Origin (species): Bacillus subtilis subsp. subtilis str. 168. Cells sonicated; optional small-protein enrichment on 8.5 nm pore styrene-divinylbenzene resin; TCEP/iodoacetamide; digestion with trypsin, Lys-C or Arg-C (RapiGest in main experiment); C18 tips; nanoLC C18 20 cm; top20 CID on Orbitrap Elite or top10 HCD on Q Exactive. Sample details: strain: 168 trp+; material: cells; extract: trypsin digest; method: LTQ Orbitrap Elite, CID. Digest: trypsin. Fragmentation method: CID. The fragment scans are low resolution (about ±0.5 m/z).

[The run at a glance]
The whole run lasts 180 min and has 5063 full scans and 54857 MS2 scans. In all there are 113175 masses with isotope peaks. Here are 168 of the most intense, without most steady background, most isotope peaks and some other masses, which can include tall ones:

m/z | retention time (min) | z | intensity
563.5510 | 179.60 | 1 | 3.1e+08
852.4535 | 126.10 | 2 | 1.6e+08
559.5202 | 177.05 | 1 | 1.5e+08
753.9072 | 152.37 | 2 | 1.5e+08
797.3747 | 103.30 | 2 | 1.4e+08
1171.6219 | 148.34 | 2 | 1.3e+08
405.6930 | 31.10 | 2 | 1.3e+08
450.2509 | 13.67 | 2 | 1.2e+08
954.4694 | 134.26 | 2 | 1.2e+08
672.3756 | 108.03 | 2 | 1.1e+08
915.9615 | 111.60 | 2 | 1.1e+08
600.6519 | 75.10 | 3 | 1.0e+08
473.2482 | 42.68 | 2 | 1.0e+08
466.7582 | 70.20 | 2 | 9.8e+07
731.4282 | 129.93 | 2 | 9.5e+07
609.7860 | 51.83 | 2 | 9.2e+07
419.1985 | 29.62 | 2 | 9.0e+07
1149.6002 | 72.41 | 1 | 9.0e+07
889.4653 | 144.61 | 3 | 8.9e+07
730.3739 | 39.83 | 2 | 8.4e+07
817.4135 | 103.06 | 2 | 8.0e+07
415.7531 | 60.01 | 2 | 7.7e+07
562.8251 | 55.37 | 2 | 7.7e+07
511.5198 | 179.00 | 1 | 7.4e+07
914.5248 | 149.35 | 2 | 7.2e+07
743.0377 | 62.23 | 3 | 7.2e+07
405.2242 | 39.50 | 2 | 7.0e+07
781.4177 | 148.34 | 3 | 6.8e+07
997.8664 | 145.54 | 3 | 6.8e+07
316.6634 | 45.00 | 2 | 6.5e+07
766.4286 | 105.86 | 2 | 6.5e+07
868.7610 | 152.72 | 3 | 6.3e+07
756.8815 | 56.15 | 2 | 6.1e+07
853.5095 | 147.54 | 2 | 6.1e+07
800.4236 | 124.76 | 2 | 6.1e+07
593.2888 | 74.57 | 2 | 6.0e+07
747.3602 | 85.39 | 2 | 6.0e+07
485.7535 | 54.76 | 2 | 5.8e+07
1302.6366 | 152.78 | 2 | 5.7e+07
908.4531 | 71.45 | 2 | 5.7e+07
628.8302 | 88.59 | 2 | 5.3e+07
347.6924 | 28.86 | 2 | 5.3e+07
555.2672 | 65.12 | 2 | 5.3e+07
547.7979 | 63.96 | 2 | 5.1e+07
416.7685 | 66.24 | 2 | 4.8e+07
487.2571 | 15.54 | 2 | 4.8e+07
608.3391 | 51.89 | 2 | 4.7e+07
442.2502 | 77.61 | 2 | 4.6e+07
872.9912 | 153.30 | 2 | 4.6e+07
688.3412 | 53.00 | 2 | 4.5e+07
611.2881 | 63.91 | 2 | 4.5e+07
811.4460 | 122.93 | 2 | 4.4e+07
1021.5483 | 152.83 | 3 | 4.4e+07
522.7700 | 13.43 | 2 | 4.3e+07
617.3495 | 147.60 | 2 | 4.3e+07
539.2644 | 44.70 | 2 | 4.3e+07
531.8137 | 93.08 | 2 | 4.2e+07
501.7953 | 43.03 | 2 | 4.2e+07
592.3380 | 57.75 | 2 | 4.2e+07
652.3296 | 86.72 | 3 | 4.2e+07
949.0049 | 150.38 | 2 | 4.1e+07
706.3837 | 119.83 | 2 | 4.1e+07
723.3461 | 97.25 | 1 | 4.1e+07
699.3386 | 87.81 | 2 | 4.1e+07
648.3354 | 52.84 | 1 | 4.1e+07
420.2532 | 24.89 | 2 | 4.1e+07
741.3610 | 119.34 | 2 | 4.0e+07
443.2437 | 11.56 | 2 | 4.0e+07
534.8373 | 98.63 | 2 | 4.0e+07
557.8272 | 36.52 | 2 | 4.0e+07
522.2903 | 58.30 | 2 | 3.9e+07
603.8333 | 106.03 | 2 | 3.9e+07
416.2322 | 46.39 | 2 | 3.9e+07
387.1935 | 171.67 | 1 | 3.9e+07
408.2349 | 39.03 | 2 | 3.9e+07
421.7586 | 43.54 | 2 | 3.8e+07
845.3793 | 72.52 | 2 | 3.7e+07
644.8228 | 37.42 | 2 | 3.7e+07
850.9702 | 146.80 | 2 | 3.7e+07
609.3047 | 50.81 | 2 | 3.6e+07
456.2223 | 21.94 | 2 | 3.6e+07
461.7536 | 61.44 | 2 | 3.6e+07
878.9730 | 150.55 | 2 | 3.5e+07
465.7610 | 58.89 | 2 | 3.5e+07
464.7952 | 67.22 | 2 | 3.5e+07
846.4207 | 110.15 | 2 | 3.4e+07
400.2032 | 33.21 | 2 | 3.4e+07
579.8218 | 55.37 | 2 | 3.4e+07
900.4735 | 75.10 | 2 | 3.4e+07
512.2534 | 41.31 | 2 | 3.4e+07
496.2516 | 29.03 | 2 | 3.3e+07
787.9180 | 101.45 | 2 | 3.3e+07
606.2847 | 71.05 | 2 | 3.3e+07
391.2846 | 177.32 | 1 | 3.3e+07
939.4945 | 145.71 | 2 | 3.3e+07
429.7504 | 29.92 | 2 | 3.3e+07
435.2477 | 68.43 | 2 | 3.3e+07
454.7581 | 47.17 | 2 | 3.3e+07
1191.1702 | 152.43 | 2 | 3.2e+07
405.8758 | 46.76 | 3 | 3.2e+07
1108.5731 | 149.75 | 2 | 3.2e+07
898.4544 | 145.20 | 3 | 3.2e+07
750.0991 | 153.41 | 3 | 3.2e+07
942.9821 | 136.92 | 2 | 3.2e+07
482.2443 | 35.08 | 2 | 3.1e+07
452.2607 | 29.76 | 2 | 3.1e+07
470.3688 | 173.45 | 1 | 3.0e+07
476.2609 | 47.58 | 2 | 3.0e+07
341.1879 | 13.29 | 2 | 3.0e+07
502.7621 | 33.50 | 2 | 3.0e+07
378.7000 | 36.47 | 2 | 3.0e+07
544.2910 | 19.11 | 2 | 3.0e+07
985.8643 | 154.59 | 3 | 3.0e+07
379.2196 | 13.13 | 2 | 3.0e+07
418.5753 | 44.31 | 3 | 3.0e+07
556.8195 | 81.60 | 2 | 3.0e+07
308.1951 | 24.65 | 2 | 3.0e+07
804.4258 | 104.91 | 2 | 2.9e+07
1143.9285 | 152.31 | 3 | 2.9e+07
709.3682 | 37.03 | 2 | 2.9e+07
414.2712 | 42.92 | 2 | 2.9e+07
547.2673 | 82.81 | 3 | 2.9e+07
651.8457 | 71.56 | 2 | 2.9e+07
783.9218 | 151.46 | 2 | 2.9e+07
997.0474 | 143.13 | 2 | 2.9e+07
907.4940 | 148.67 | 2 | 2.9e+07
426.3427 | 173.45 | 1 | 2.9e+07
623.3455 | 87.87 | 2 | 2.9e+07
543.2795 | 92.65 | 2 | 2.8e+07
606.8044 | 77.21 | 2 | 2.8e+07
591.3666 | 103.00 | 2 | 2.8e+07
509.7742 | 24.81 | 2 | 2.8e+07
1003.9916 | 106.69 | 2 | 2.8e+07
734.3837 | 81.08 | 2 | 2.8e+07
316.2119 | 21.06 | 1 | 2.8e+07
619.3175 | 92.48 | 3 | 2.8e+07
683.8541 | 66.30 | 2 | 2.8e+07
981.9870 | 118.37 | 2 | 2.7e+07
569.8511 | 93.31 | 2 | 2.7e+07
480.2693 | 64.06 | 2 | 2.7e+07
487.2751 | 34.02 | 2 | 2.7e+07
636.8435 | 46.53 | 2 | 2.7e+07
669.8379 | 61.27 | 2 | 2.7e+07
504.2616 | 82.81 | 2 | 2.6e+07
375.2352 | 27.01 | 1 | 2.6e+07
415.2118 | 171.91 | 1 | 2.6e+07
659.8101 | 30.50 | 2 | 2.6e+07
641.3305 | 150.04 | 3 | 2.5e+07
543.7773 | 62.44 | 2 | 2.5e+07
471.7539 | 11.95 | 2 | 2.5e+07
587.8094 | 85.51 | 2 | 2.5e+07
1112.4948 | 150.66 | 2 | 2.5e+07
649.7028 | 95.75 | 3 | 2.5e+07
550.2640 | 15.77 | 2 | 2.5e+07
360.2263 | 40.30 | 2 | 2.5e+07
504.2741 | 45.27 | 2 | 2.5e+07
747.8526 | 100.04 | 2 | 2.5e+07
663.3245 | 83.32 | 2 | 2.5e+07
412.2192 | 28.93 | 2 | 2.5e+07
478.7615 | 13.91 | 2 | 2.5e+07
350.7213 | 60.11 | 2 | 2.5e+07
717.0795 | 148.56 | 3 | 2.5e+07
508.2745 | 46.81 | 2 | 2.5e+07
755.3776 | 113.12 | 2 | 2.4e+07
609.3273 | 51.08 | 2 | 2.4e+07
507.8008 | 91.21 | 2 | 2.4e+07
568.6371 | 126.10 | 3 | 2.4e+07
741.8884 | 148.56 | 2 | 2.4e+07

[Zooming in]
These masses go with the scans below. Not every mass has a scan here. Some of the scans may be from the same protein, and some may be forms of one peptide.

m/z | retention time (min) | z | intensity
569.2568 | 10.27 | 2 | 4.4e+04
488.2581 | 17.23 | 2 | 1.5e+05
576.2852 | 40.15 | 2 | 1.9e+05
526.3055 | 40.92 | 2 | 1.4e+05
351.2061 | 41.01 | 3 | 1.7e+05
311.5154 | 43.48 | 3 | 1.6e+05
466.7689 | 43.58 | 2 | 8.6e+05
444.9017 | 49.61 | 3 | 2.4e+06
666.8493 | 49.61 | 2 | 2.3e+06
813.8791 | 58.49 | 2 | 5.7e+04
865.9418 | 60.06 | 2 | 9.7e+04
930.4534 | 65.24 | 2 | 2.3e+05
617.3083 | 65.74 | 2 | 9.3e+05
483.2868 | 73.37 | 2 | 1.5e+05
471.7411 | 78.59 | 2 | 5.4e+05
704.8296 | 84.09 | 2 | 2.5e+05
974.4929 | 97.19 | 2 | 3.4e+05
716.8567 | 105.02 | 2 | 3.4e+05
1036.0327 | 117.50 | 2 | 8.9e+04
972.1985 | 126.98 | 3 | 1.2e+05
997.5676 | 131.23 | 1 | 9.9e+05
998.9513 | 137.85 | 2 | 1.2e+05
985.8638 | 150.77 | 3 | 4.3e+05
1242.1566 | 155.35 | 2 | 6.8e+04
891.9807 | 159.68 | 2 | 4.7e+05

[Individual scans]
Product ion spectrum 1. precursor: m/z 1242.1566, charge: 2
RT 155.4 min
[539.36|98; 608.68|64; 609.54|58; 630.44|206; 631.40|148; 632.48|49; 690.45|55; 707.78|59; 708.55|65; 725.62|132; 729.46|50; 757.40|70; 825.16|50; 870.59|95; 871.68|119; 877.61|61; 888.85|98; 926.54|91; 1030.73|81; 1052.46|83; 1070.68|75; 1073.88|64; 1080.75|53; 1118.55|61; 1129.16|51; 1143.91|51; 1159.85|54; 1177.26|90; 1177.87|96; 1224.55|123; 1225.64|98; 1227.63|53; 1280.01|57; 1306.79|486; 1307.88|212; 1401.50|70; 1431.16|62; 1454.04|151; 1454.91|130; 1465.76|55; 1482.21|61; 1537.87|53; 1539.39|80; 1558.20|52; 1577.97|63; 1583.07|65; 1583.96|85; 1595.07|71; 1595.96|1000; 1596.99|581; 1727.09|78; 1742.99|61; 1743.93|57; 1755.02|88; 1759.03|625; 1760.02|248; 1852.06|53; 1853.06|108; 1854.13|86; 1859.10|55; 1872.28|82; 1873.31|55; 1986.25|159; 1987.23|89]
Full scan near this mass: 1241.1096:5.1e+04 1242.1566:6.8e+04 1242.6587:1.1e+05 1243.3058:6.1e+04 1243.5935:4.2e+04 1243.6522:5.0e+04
Peak labels: 539.36 is y5, 757.40 is y7 +AF, 870.59 is y8 +I, 1070.68 is y10 +EA, 1595.96 is y15, 1759.03 is y16 +Y, 1872.28 is y17 +I, 1986.25 is y18 +N, 725.62 is b7, 888.85 is b8 +Y, 1727.09 is b16, 1577.97 is y15-H2O, 708.55 is b7-NH3, 871.68 is b8-NH3, 1596.99 is y15 M+1, 1760.02 is y16 M+1, 1873.31 is y17 M+1, 1987.23 is y18 M+1
Candidates, best first:
1. TALLVNIYPEDIAEAIAFFASSK | 0.90

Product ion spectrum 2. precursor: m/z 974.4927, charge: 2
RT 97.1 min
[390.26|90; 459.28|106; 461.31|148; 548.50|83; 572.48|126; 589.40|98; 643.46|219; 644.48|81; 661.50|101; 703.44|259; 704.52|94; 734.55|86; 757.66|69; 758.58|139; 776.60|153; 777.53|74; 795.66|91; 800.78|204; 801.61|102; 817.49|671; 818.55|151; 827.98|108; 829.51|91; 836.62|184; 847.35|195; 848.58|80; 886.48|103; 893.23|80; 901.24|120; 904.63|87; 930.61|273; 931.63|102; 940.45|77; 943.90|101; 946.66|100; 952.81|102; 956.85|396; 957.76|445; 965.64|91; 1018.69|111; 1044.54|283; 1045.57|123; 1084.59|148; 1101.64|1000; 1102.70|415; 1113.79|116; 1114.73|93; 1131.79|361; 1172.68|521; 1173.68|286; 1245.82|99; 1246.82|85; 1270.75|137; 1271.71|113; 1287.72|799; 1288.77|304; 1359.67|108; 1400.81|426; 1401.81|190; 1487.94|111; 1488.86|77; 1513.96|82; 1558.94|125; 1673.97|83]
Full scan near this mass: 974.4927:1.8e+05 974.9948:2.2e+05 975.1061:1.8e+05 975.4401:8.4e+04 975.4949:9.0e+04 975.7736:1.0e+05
Peak labels: 390.26 is y3 +NEK, 461.31 is y4 +A, 589.40 is y5 +Q, 703.44 is y6 +N, 817.49 is y7 +N, 930.61 is y8 +L, 1044.54 is y9 +N, 1101.64 is y10 +G, 1172.68 is y11 +A, 1287.72 is y12 +D, 1400.81 is y13 +L, 1513.96 is y14 +L, 757.66 is y14^2+, 836.62 is y16^2+ +AS, 893.23 is y17^2+ +L, 548.50 is b5, 661.50 is b6 +L, 776.60 is b7 +D, 904.63 is b9 +AG, 1018.69 is b10 +N, 1131.79 is b11 +L, 1245.82 is b12 +N, 1359.67 is b13 +N, 1487.94 is b14 +Q, 1558.94 is b15 +A, 1084.59 is y10-NH3, 643.46 is b6-H2O, 758.58 is b7-H2O, 829.51 is b8-H2O, 886.48 is b9-H2O, 1113.79 is b11-H2O, 965.64 is precursor-H2O^2+, 644.48 is b6-H2O M+1, 704.52 is y6 M+1, 777.53 is b7 M+1, 818.55 is y7 M+1, 931.63 is y8 M+1, 1045.57 is y9 M+1, 1102.70 is y10 M+1, 1114.73 is b11-H2O M+1, 1173.68 is y11 M+1, 1246.82 is b12 M+1, 1288.77 is y12 M+1, 1401.81 is y13 M+1, 1488.86 is b14 M+1
Candidates, best first:
1. YLASLLDAGNLNNQANEK | 0.99

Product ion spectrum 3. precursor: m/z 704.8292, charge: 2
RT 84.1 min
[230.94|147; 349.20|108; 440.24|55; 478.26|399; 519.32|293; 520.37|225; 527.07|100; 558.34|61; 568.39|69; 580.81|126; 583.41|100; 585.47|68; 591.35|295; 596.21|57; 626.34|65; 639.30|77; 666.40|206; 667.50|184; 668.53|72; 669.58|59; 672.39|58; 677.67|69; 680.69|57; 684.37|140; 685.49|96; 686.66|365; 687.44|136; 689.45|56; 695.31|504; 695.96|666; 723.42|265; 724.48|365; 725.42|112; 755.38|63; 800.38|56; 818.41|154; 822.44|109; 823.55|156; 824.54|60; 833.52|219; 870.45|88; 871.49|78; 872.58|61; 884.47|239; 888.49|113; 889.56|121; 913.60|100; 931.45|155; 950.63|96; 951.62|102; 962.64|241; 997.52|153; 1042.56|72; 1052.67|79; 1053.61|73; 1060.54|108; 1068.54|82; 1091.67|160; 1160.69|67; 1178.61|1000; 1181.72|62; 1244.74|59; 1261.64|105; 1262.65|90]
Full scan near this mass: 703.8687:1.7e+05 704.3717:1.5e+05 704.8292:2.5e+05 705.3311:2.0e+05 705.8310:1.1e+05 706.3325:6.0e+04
Peak labels: 349.20 is y3 +AMK, 478.26 is y4 +E, 591.35 is y5 +L, 833.52 is y7 +EI, 962.64 is y8 +E, 1091.67 is y9 +E, 1178.61 is y10 +S, 818.41 is b7, 931.45 is b8 +L, 1060.54 is b9 +E, 1160.69 is y10-H2O, 580.81 is y10-H2O^2+, 558.34 is b5-H2O, 800.38 is b7-H2O, 1042.56 is b9-H2O, 695.96 is precursor-H2O^2+
Candidates, best first:
1. TESEEEILEAMK | 0.99

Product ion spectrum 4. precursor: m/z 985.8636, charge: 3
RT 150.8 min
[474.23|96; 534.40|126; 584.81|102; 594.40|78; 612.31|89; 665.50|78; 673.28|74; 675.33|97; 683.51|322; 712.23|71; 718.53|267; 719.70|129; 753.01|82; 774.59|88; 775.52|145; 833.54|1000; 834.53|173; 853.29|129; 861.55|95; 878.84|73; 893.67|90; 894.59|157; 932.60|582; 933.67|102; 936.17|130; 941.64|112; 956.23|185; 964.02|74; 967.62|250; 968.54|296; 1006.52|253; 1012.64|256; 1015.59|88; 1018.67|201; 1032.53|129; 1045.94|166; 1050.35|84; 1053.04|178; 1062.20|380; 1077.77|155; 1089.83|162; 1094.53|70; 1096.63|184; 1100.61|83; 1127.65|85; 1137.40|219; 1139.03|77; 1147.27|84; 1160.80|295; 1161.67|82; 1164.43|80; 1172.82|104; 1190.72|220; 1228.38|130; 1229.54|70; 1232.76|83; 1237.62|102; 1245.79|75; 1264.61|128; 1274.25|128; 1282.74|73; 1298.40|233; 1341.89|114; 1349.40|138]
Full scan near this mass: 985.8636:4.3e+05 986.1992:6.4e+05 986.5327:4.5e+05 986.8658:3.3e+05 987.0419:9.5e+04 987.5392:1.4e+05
Peak labels: 718.53 is y6, 833.54 is y7 +D, 932.60 is y8 +V, 1160.80 is y10 +DI, 1137.40 is y20^2+, 1172.82 is y21^2+ +A, 683.51 is b8, 893.67 is b10 +PL, 1077.77 is b12 +IA, 956.23 is b19^2+, 1012.64 is b20^2+ +I, 1062.20 is b21^2+ +V, 1298.40 is b25^2+, 594.40 is b7-H2O, 665.50 is b8-H2O, 753.01 is b16-H2O^2+, 1232.76 is b24-H2O^2+, 719.70 is y6 M+1, 834.53 is y7 M+1, 933.67 is y8 M+1, 1161.67 is y10 M+1
Candidates, best first:
1. VIATGGLAPLIANESDC[+57.0215]IDIVDPFLTLK | 0.90

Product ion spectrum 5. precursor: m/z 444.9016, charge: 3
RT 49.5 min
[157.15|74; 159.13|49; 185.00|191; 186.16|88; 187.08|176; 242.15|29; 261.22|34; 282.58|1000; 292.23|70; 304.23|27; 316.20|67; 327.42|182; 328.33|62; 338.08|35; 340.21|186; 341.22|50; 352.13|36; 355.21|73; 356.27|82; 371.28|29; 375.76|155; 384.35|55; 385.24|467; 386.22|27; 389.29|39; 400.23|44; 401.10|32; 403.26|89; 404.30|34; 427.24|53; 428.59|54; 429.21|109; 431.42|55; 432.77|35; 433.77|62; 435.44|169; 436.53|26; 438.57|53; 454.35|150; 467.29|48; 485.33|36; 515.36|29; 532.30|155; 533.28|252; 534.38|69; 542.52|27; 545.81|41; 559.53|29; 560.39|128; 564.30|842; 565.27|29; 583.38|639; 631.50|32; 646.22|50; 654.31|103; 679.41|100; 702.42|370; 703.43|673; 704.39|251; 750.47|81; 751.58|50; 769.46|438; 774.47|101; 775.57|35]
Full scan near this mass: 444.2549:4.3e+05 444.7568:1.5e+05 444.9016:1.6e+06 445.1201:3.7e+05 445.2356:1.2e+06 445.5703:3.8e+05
Peak labels: 467.29 is y3 +EYR, 564.30 is y4 +P, 282.58 is y4^2+, 679.41 is y5 +D, 340.21 is y5^2+, 750.47 is y6 +A, 375.76 is y6^2+, 454.35 is b4, 583.38 is b5 +E, 292.23 is b5^2+, 654.31 is b6 +A, 769.46 is b7 +D, 385.24 is b7^2+, 433.77 is b8^2+ +P, 157.15 is y1-H2O, 565.27 is y4 M+1, 751.58 is y6 M+1
Candidates, best first:
1. RALLEADPEYR | 0.99

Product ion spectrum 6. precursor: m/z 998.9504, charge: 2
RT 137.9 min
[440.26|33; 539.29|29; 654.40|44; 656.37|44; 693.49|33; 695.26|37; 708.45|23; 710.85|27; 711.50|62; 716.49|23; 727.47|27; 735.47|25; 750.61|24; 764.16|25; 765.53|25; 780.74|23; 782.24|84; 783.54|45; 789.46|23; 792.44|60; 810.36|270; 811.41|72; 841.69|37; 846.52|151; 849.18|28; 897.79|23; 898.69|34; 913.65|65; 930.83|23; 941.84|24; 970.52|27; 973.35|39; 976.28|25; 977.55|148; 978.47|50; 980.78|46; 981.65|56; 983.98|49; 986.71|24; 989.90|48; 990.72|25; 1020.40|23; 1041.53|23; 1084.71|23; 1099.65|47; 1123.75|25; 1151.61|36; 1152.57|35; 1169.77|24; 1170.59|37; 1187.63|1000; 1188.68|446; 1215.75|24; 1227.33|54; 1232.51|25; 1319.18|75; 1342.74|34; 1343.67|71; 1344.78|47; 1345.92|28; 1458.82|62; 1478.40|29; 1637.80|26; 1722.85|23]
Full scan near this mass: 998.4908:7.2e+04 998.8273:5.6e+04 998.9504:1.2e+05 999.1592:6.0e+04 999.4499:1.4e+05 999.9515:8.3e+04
Peak labels: 789.46 is y6, 846.52 is y7 +G, 977.55 is y8 +M, 1187.63 is y10 +PI, 1343.67 is y12 +GV, 1458.82 is y13 +D, 440.26 is b3 +YFE, 539.29 is b4 +V, 654.40 is b5 +D, 711.50 is b6 +G, 810.36 is b7 +V, 1151.61 is b10 +PIM, 1170.59 is y10-NH3, 693.49 is b6-H2O, 792.44 is b7-H2O, 811.41 is b7 M+1, 978.47 is y8 M+1, 1188.68 is y10 M+1, 1344.78 is y12 M+1
Candidates, best first:
1. YFEVDGVPIMGPDDEWK | 0.99

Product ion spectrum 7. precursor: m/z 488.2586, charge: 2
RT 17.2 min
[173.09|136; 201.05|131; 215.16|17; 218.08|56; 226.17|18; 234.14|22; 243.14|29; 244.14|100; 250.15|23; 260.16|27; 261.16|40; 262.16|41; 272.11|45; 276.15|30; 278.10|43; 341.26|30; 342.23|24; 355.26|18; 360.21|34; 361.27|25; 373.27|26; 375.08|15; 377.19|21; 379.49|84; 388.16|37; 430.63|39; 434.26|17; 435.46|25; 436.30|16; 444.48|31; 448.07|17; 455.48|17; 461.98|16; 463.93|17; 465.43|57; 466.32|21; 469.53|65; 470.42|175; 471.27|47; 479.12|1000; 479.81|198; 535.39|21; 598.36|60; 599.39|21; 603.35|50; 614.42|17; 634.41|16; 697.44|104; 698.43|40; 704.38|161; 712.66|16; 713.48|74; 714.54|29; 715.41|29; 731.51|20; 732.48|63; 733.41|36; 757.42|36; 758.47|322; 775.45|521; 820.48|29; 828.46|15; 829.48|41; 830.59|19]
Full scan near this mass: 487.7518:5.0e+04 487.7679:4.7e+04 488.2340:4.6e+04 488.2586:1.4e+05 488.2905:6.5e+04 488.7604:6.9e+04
Peak labels: 261.16 is y2 +NK, 360.21 is y3 +V, 603.35 is y5 +NE, 704.38 is y6 +T, 775.45 is y7 +A, 201.05 is b2 +SL, 272.11 is b3 +A, 373.27 is b4 +T, 715.41 is b7 +NEV, 829.48 is b8 +N, 243.14 is y2-H2O, 757.42 is y7-H2O, 758.47 is y7-NH3, 379.49 is y7-H2O^2+, 598.36 is b6-H2O, 697.44 is b7-H2O, 173.09 is a2, 244.14 is a3 or y2-NH3, 479.12 is precursor-H2O^2+, 830.59 is b8 M+1
Candidates, best first:
1. SLATNEVNK | 0.95

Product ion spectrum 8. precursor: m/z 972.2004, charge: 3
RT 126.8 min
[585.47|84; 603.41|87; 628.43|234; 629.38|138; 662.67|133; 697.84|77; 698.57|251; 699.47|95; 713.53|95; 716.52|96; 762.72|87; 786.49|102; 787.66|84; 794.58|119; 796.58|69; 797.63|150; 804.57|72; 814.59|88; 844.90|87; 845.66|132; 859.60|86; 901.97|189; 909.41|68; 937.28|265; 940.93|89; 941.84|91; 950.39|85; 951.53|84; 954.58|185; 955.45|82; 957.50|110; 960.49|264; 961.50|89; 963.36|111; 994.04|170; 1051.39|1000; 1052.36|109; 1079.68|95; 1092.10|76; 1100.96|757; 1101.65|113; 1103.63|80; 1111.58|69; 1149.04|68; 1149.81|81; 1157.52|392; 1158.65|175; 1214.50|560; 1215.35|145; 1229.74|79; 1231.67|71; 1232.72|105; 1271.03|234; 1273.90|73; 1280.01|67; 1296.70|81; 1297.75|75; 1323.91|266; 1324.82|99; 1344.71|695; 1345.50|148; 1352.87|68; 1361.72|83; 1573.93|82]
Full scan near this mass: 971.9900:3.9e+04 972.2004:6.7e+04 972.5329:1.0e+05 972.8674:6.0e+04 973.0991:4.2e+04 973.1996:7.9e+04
Peak labels: 797.63 is y7, 1323.91 is y13, 662.67 is y13^2+, 794.58 is y15^2+ +YT, 901.97 is y17^2+ +LT, 937.28 is y18^2+ +A, 994.04 is y19^2+ +N, 1051.39 is y20^2+ +N, 1100.96 is y21^2+ +V, 1157.52 is y22^2+ +L, 1214.50 is y23^2+ +N, 1271.03 is y24^2+ +L, 1344.71 is y25^2+ +F, 814.59 is b7, 909.41 is b16^2+, 1079.68 is y11-H2O, 957.50 is b18-H2O^2+, 1361.72 is b26-H2O^2+, 844.90 is y16^2+ or b15^2+, 1324.82 is y13 M+1
Candidates, best first:
1. QVFLNLVNNALTYTPEGGSVAINVKPR | 0.99

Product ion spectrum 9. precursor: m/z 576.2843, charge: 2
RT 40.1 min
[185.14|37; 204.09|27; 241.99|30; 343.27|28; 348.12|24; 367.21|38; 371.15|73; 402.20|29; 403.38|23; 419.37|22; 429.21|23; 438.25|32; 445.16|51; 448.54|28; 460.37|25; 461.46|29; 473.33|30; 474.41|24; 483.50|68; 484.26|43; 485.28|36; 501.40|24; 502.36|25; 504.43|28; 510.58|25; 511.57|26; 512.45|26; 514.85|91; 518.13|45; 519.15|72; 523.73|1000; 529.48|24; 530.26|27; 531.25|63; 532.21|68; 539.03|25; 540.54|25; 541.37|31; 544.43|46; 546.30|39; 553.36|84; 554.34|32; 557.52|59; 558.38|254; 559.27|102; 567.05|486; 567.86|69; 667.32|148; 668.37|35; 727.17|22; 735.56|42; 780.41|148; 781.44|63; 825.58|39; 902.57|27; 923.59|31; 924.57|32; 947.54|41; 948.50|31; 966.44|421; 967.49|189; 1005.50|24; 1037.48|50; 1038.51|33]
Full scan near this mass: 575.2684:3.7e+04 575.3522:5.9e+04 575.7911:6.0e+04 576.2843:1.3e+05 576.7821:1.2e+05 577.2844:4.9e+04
Peak labels: 204.09 is y2 +GK, 367.21 is y3 +Y, 438.25 is y4 +A, 553.36 is y5 +D, 667.32 is y6 +N, 780.41 is y7 +I, 966.44 is y9 +GE, 1037.48 is y10 +A, 185.14 is b2 +IA, 371.15 is b4 +GE, 947.54 is b9, 343.27 is a4, 567.05 is precursor-H2O^2+, 554.34 is y5 M+1, 668.37 is y6 M+1, 781.44 is y7 M+1, 967.49 is y9 M+1, 1038.51 is y10 M+1
Candidates, best first:
1. IAGEINDAYGK picked at isotope +1 | 0.85

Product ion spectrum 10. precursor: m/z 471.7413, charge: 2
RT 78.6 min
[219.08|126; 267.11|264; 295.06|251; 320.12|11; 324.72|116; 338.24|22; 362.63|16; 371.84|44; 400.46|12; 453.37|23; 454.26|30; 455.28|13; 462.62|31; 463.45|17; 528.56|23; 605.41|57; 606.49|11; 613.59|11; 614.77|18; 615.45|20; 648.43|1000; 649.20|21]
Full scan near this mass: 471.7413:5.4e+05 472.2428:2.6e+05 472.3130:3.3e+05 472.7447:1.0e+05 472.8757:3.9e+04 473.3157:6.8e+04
Peak labels: 648.43 is y6, 324.72 is y6^2+, 295.06 is b2 +YM, 267.11 is a2, 462.62 is precursor-H2O^2+
Candidates, best first:
1. YMPSIFGK | 0.60

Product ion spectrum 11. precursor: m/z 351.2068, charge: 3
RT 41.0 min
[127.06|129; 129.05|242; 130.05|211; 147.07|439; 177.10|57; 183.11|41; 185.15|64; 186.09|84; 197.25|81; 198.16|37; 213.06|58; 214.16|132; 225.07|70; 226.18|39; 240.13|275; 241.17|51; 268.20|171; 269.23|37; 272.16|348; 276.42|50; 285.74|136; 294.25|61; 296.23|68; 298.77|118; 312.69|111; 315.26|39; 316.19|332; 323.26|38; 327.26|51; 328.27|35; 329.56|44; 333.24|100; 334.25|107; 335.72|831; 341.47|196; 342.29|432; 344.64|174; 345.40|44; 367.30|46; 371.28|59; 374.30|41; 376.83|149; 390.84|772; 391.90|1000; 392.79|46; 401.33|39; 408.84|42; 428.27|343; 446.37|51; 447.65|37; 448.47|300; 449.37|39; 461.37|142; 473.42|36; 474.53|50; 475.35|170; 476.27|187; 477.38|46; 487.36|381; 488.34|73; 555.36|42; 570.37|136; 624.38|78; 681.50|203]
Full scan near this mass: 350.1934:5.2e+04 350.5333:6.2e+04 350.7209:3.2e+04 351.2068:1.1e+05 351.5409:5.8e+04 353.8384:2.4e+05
Peak labels: 272.16 is y2 +PR, 371.28 is y3 +V, 428.27 is y4 +G, 296.23 is y5^2+ +Y, 401.33 is y7^2+ +PI, 461.37 is b4, 624.38 is b5 +Y, 312.69 is b5^2+, 681.50 is b6 +G, 341.47 is b6^2+, 390.84 is b7^2+ +V
Candidates, best first:
1. LHPIYGVPR | 0.90

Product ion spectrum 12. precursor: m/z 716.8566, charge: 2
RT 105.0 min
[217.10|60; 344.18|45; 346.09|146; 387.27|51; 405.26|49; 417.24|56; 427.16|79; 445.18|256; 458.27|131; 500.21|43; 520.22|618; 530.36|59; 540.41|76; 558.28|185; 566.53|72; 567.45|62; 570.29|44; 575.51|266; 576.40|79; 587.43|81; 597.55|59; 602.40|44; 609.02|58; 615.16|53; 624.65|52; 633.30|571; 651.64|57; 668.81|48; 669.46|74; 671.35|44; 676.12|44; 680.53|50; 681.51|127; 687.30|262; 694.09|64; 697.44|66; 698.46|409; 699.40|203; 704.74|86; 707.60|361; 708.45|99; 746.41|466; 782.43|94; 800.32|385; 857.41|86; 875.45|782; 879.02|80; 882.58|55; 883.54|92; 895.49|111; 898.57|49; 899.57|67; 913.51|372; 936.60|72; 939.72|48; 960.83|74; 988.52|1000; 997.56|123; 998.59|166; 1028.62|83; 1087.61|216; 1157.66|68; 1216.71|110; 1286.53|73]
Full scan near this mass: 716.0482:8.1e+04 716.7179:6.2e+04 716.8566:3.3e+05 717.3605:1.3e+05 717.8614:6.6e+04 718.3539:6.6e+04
Peak labels: 405.26 is y3 +EEK, 520.22 is y4 +D, 633.30 is y5 +I, 746.41 is y6 +I, 875.45 is y7 +E, 988.52 is y8 +L, 1087.61 is y9 +V, 1216.71 is y10 +E, 609.02 is y10^2+, 217.10 is b2 +TD, 346.09 is b3 +E, 445.18 is b4 +V, 558.28 is b5 +L, 687.30 is b6 +E, 800.32 is b7 +I, 913.51 is b8 +I, 1028.62 is b9 +D, 1157.66 is b10 +E, 1286.53 is b11 +E, 387.27 is y3-H2O, 857.41 is y7-H2O, 427.16 is b4-H2O, 540.41 is b5-H2O, 669.46 is b6-H2O, 782.43 is b7-H2O, 895.49 is b8-H2O, 417.24 is a4, 530.36 is a5, 707.60 is precursor-H2O^2+
Candidates, best first:
1. TDEVLEIIDEEK | 0.99

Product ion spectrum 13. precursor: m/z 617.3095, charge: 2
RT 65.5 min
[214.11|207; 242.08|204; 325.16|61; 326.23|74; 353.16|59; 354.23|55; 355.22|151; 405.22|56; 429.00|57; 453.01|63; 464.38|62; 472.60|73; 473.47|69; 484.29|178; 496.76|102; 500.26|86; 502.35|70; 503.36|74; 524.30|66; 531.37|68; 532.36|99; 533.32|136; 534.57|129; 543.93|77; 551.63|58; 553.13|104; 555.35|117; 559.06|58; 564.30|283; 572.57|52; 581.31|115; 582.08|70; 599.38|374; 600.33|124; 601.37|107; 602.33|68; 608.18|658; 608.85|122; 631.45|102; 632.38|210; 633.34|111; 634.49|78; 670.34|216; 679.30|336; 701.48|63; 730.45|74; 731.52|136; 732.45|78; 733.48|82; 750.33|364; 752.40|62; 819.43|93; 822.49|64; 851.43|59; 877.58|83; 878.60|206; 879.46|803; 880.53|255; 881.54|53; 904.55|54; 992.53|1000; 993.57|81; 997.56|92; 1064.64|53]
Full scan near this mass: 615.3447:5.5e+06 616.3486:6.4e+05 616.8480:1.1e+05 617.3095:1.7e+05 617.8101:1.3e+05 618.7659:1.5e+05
Against scan 5, this peptide measures about 99.08 Da lighter. The peaks in common include that scan's y4, y5 and y6. Moved by the same mass: that scan's b4 to 355.22 (b3 here), b5 to 484.29 (b4 here), b6 to 555.35 (b5 here), b7 to 670.34 (b6 here).
Peak labels: 564.30 is y4, 679.30 is y5 +D, 750.33 is y6 +A, 879.46 is y7 +E, 992.53 is y8 +L, 496.76 is y8^2+, 242.08 is b2 +[+57.0215]-AL, 355.22 is b3 +L, 484.29 is b4 +E, 555.35 is b5 +A, 670.34 is b6 +D, 214.11 is a2, 608.18 is precursor-H2O^2+, 880.53 is y7 M+1, 993.57 is y8 M+1
Candidates, best first:
1. [+57.0215]-ALLEADPEYR | 0.70

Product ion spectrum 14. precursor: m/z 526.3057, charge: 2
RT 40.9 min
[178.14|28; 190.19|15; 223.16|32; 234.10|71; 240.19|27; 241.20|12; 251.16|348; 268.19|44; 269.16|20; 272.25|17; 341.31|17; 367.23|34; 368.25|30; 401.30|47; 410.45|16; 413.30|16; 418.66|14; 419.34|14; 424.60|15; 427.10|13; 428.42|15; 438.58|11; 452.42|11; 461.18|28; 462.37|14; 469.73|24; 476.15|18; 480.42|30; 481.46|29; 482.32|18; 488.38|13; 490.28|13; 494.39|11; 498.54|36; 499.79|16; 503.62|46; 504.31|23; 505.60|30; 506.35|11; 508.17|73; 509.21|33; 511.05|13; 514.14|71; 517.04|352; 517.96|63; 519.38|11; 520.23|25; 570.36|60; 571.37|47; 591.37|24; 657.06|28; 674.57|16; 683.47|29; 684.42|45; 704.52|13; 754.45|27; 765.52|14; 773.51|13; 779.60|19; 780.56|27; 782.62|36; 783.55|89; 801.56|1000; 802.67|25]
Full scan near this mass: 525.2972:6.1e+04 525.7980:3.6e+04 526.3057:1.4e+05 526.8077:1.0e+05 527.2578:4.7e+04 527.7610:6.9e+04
Peak labels: 591.37 is y5, 801.56 is y7 +PI, 251.16 is b2 +LH, 461.18 is b4 +PI, 780.56 is b7 +YGV, 783.55 is y7-H2O, 223.16 is a2, 517.04 is precursor-H2O^2+, 802.67 is y7 M+1
Candidates, best first:
1. LHPIYGVPR | 0.99

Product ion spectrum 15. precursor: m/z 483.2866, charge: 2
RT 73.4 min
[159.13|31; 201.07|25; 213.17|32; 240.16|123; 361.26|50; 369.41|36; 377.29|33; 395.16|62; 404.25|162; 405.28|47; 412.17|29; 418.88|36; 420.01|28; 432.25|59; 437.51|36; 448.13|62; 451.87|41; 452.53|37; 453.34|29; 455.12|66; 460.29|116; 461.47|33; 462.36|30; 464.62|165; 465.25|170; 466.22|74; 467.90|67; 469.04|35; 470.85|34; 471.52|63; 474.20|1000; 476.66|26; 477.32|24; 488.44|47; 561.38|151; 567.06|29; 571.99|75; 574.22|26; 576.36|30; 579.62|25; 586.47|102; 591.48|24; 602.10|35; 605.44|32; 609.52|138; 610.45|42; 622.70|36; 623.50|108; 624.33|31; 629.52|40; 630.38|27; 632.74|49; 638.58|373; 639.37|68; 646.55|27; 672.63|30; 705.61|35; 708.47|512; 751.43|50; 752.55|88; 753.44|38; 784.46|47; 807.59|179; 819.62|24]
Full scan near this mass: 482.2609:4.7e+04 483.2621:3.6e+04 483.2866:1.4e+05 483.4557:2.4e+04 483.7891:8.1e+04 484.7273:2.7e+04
Peak labels: 361.26 is y3 +TLK, 460.29 is y4 +V, 561.38 is y5 +T, 708.47 is y6 +F, 807.59 is y7 +V, 404.25 is y7^2+, 159.13 is b2 +GT, 405.28 is b4 +VF, 605.44 is b6 +TV, 819.62 is b8 +TL, 240.16 is b3-H2O, 474.20 is precursor-H2O^2+, 461.47 is y4 M+1
Candidates, best first:
1. GTVFTVTLK | 0.99

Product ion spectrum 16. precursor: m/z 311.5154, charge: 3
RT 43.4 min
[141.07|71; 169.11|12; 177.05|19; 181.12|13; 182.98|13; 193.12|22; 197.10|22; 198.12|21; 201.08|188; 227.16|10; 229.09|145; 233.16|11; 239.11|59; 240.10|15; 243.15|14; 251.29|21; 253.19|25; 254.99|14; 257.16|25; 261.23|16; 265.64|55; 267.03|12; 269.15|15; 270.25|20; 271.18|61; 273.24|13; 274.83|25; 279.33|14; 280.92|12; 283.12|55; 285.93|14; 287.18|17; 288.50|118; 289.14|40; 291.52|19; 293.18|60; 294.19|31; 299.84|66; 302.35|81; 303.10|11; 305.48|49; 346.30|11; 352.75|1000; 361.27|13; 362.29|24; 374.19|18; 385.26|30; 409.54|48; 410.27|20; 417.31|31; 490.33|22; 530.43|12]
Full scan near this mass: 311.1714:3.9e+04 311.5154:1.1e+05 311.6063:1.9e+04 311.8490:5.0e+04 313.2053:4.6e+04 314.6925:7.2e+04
Peak labels: 288.50 is y2 +LR, 385.26 is y3 +P, 352.75 is y5^2+ +YR, 229.09 is b2 +DL, 274.83 is b4^2+ +YR, 201.08 is a2
Candidates, best first:
1. DLYRPLR | 0.90

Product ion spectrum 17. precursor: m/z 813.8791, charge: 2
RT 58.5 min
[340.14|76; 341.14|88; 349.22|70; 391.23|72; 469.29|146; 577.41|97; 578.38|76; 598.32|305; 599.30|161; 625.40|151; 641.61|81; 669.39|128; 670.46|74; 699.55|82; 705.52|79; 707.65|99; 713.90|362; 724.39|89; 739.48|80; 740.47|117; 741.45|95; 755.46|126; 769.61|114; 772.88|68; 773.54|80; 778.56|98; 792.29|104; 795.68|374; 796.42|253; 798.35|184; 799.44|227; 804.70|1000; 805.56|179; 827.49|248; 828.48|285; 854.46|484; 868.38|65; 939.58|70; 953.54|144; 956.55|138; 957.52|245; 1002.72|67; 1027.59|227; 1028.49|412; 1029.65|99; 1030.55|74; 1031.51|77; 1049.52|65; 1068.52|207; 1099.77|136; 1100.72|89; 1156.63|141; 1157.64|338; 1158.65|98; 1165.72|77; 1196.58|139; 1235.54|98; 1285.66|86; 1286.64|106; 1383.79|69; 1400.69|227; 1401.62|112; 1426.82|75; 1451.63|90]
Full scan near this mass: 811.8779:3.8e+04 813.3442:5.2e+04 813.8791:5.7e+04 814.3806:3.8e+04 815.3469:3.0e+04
Peak labels: 349.22 is y3 +DSK, 625.40 is y5 +YL, 740.47 is y6 +N[+0.9840], 854.46 is y7 +N, 953.54 is y8 +V, 1068.52 is y9 +D, 1196.58 is y10 +Q, 1426.82 is y12 +TE, 713.90 is y12^2+, 773.54 is b7, 1165.72 is b10 +NN[+0.9840]Y, 755.46 is b7-H2O, 804.70 is precursor-H2O^2+
Candidates, best first:
1. TVTEQDVNN[+0.9840]YLDSK | 0.60
2. TVTEQDVN[+0.9840]NYLDSK | 0.40
The peaks do not settle the modification site.

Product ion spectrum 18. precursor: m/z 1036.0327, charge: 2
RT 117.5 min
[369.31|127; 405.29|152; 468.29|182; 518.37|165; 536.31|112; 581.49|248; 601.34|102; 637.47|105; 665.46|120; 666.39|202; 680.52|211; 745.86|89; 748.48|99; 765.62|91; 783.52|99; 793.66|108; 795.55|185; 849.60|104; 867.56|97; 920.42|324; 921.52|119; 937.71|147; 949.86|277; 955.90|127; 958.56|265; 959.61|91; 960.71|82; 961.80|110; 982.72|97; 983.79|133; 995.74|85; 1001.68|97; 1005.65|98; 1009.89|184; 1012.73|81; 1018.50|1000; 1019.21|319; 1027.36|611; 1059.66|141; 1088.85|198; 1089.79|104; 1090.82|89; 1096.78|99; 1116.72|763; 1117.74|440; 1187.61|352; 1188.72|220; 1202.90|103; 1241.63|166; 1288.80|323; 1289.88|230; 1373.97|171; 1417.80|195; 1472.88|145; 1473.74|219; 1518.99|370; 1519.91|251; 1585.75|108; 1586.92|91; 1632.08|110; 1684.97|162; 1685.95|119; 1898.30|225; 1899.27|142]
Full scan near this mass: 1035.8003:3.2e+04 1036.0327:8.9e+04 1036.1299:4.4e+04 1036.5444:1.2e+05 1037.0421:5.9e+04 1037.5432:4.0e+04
Peak labels: 369.31 is y3 +NVH, 468.29 is y4 +V, 581.49 is y5 +L, 680.52 is y6 +V, 795.55 is y7 +D, 958.56 is y8 +Y, 1059.66 is y9 +T, 1116.72 is y10 +G, 1187.61 is y11 +A, 1288.80 is y12 +T, 1417.80 is y13 +E, 1518.99 is y14 +T, 1632.08 is y15 +L, 783.52 is b7, 1012.73 is b10 +TAG, 637.47 is b6-NH3, 765.62 is b7-H2O, 867.56 is b8-NH3, 1472.88 is b14-H2O, 1473.74 is b14-NH3, 1684.97 is b16-H2O, 1027.36 is precursor-H2O^2+, 959.61 is y8 M+1, 1117.74 is y10 M+1, 1188.72 is y11 M+1, 1289.88 is y12 M+1, 1519.91 is y14 M+1
Candidates, best first:
1. QPLTLTETAGTYDVLVNVH | 0.90

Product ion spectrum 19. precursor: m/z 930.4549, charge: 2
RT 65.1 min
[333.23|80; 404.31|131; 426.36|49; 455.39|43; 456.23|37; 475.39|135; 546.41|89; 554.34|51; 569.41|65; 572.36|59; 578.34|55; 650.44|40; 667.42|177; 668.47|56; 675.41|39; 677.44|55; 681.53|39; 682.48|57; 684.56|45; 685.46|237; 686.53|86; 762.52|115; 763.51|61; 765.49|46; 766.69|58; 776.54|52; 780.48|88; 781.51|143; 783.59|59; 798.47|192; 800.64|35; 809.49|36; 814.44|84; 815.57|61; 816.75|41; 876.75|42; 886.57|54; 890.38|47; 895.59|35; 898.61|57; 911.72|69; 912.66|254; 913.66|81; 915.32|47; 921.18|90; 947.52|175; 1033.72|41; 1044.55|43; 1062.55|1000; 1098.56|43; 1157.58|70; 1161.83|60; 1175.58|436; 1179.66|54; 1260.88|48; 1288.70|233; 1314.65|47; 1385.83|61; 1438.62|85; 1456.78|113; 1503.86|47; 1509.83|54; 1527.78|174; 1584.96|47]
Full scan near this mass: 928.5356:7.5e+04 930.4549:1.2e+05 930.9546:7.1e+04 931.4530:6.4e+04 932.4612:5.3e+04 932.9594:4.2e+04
Peak labels: 333.23 is y3 +GKE, 404.31 is y4 +A, 475.39 is y5 +A, 546.41 is y6 +A, 675.41 is y7 +E, 762.52 is y8 +S, 947.52 is y10 +GQ, 1062.55 is y11 +N[+0.9840], 1175.58 is y12 +L, 1288.70 is y13 +L, 1503.86 is y15 +SQ, 809.49 is y16^2+ +N, 572.36 is b5, 685.46 is b6 +L, 798.47 is b7 +L, 1098.56 is b10 +N[+0.9840]GQ, 1314.65 is b12 +SE, 1385.83 is b13 +A, 1456.78 is b14 +A, 1527.78 is b15 +A, 1584.96 is b16 +G, 1044.55 is y11-H2O, 1157.58 is y12-H2O, 426.36 is b4-H2O, 554.34 is b5-H2O, 667.42 is b6-H2O, 780.48 is b7-H2O, 781.51 is b7-NH3, 895.59 is b8-H2O, 1438.62 is b14-H2O, 1509.83 is b15-H2O, 686.53 is b6 M+1, 763.51 is y8 M+1
Candidates, best first:
1. EINSQLLN[+0.9840]GQSEAAAGKE | 0.99

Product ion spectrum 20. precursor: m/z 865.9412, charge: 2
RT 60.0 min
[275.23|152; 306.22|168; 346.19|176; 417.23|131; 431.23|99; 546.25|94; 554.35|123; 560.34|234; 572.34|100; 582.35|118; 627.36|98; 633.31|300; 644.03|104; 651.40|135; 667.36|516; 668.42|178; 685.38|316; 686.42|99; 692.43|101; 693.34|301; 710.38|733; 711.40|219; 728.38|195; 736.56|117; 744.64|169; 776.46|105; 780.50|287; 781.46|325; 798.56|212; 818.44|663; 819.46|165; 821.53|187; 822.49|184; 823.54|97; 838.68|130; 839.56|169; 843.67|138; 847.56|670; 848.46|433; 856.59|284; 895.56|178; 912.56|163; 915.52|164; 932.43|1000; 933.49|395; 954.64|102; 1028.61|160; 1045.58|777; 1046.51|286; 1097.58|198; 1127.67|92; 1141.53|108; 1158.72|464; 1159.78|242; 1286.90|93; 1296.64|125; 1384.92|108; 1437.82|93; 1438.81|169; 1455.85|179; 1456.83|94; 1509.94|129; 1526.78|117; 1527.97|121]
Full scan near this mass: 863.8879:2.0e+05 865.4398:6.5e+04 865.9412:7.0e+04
Peak labels: 275.23 is y3 +AGK, 346.19 is y4 +A, 417.23 is y5 +A, 546.25 is y6 +E, 633.31 is y7 +S, 818.44 is y9 +GQ, 932.43 is y10 +N, 1045.58 is y11 +L, 1158.72 is y12 +L, 644.03 is y13^2+ +Q, 744.64 is y15^2+ +NS, 572.34 is b5, 685.38 is b6 +L, 798.56 is b7 +L, 912.56 is b8 +N, 1097.58 is b10 +GQ, 1455.85 is b14, 1526.78 is b15 +A, 554.35 is b5-H2O, 667.36 is b6-H2O, 780.50 is b7-H2O, 781.46 is b7-NH3, 895.56 is b8-NH3, 1296.64 is b12-NH3, 1437.82 is b14-H2O, 856.59 is precursor-H2O^2+, 686.42 is b6 M+1, 819.46 is y9 M+1, 933.49 is y10 M+1, 1046.51 is y11 M+1, 1159.78 is y12 M+1, 1456.83 is b14 M+1, 1527.97 is b15 M+1
Candidates, best first:
1. EINSQLLNGQSEAAAGK picked at isotope +1 | 0.99

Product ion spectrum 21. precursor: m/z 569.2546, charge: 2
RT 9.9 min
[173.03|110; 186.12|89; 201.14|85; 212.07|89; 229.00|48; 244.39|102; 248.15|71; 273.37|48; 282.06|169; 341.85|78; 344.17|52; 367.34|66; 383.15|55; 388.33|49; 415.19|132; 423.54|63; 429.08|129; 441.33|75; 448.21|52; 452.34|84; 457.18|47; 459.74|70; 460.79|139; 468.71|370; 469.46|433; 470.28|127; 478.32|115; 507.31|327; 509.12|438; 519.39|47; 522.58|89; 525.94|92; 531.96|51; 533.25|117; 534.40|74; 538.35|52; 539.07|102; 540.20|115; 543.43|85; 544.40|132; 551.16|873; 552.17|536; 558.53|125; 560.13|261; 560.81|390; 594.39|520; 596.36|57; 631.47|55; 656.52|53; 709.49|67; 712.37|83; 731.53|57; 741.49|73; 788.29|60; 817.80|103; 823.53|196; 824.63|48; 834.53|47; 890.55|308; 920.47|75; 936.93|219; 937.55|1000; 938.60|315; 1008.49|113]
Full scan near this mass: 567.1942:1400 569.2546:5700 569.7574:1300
Peak labels: 248.15 is y2 +TK, 507.31 is y5 +GSD, 594.39 is y6 +S, 709.49 is y7 +D, 823.53 is y8 +N, 937.55 is y9 +N, 469.46 is y9^2+, 525.94 is y10^2+ +L, 201.14 is b2 +SL, 544.40 is b5 +NND, 631.47 is b6 +S, 890.55 is b9 +GSD, 920.47 is y9-NH3, 824.63 is y8 M+1, 938.60 is y9 M+1
Candidates, best first:
1. SLNNDSGSDTK | 0.99

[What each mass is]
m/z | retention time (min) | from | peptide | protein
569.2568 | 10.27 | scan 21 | SLNNDSGSDTK | yqzC
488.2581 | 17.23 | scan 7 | SLATNEVNK | yjbC
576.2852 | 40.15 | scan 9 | IAGEINDAYGK picked at isotope +1 | yuxG
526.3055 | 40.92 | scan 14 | LHPIYGVPR | aimA
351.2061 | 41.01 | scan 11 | LHPIYGVPR | aimA
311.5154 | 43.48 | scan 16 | DLYRPLR | aimA
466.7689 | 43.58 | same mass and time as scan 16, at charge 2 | DLYRPLR | aimA
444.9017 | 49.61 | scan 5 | RALLEADPEYR | rpsI
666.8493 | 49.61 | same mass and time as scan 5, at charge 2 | RALLEADPEYR | rpsI
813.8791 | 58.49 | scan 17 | TVTEQDVNN[+0.9840]YLDSK (site uncertain) | yqzC
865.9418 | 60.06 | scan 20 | EINSQLLNGQSEAAAGK picked at isotope +1 | aimA
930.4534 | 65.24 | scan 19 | EINSQLLN[+0.9840]GQSEAAAGKE | aimA
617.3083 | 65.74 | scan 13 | [+57.0215]-ALLEADPEYR (uncertain) | rpsI, if the peptide is right
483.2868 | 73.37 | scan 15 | GTVFTVTLK | phoR
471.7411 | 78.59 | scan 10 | YMPSIFGK (uncertain) | aimA, if the peptide is right
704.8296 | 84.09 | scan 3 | TESEEEILEAMK | yjbC
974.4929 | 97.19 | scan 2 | YLASLLDAGNLNNQANEK | phoR
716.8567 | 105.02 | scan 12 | TDEVLEIIDEEK | yjbC
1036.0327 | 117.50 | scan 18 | QPLTLTETAGTYDVLVNVH | rpsI
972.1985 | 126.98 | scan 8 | QVFLNLVNNALTYTPEGGSVAINVKPR | phoR
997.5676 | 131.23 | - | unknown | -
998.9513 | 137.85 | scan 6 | YFEVDGVPIMGPDDEWK | phoR
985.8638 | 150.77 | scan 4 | VIATGGLAPLIANESDC[+57.0215]IDIVDPFLTLK | coaX
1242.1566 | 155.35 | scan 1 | TALLVNIYPEDIAEAIAFFASSK | yuxG
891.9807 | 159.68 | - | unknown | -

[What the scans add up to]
- Scans 1 and 9: 2 peptides of Uncharacterized oxidoreductase YuxG (yuxG, P40747). These scans cover residues 467-477 and 646-668 of its 689 residues.
- Scans 2, 6, 8 and 15: 4 peptides of Alkaline phosphatase synthesis sensor protein PhoR (phoR, P23545). These scans cover residues 49-66, 316-332, 470-496 and 564-572 of its 579 residues.
- Scans 3, 7 and 12: 3 peptides of Putative acetyltransferase YjbC (yjbC, O31601). These scans cover residues 121-129, 139-150 and 172-183 of its 192 residues.
- Scans 5 and 18: 2 peptides of Small ribosomal subunit protein uS9 (rpsI, P21470). These scans cover residues 50-68 and 85-95 of its 130 residues. Scan 13 may belong here too.
- Scans 11, 14, 16, 19 and 20: 4 peptides of Glutamate/serine transporter AimA (aimA, Q45577). These scans cover residues 335-343, 394-400 and 522-539 of its 539 residues. Scan 10 may belong here too.
- Scans 17 and 21: 2 peptides of Uncharacterized protein YqzC (yqzC, O32023). These scans cover residues 40-53 and 73-83 of its 154 residues.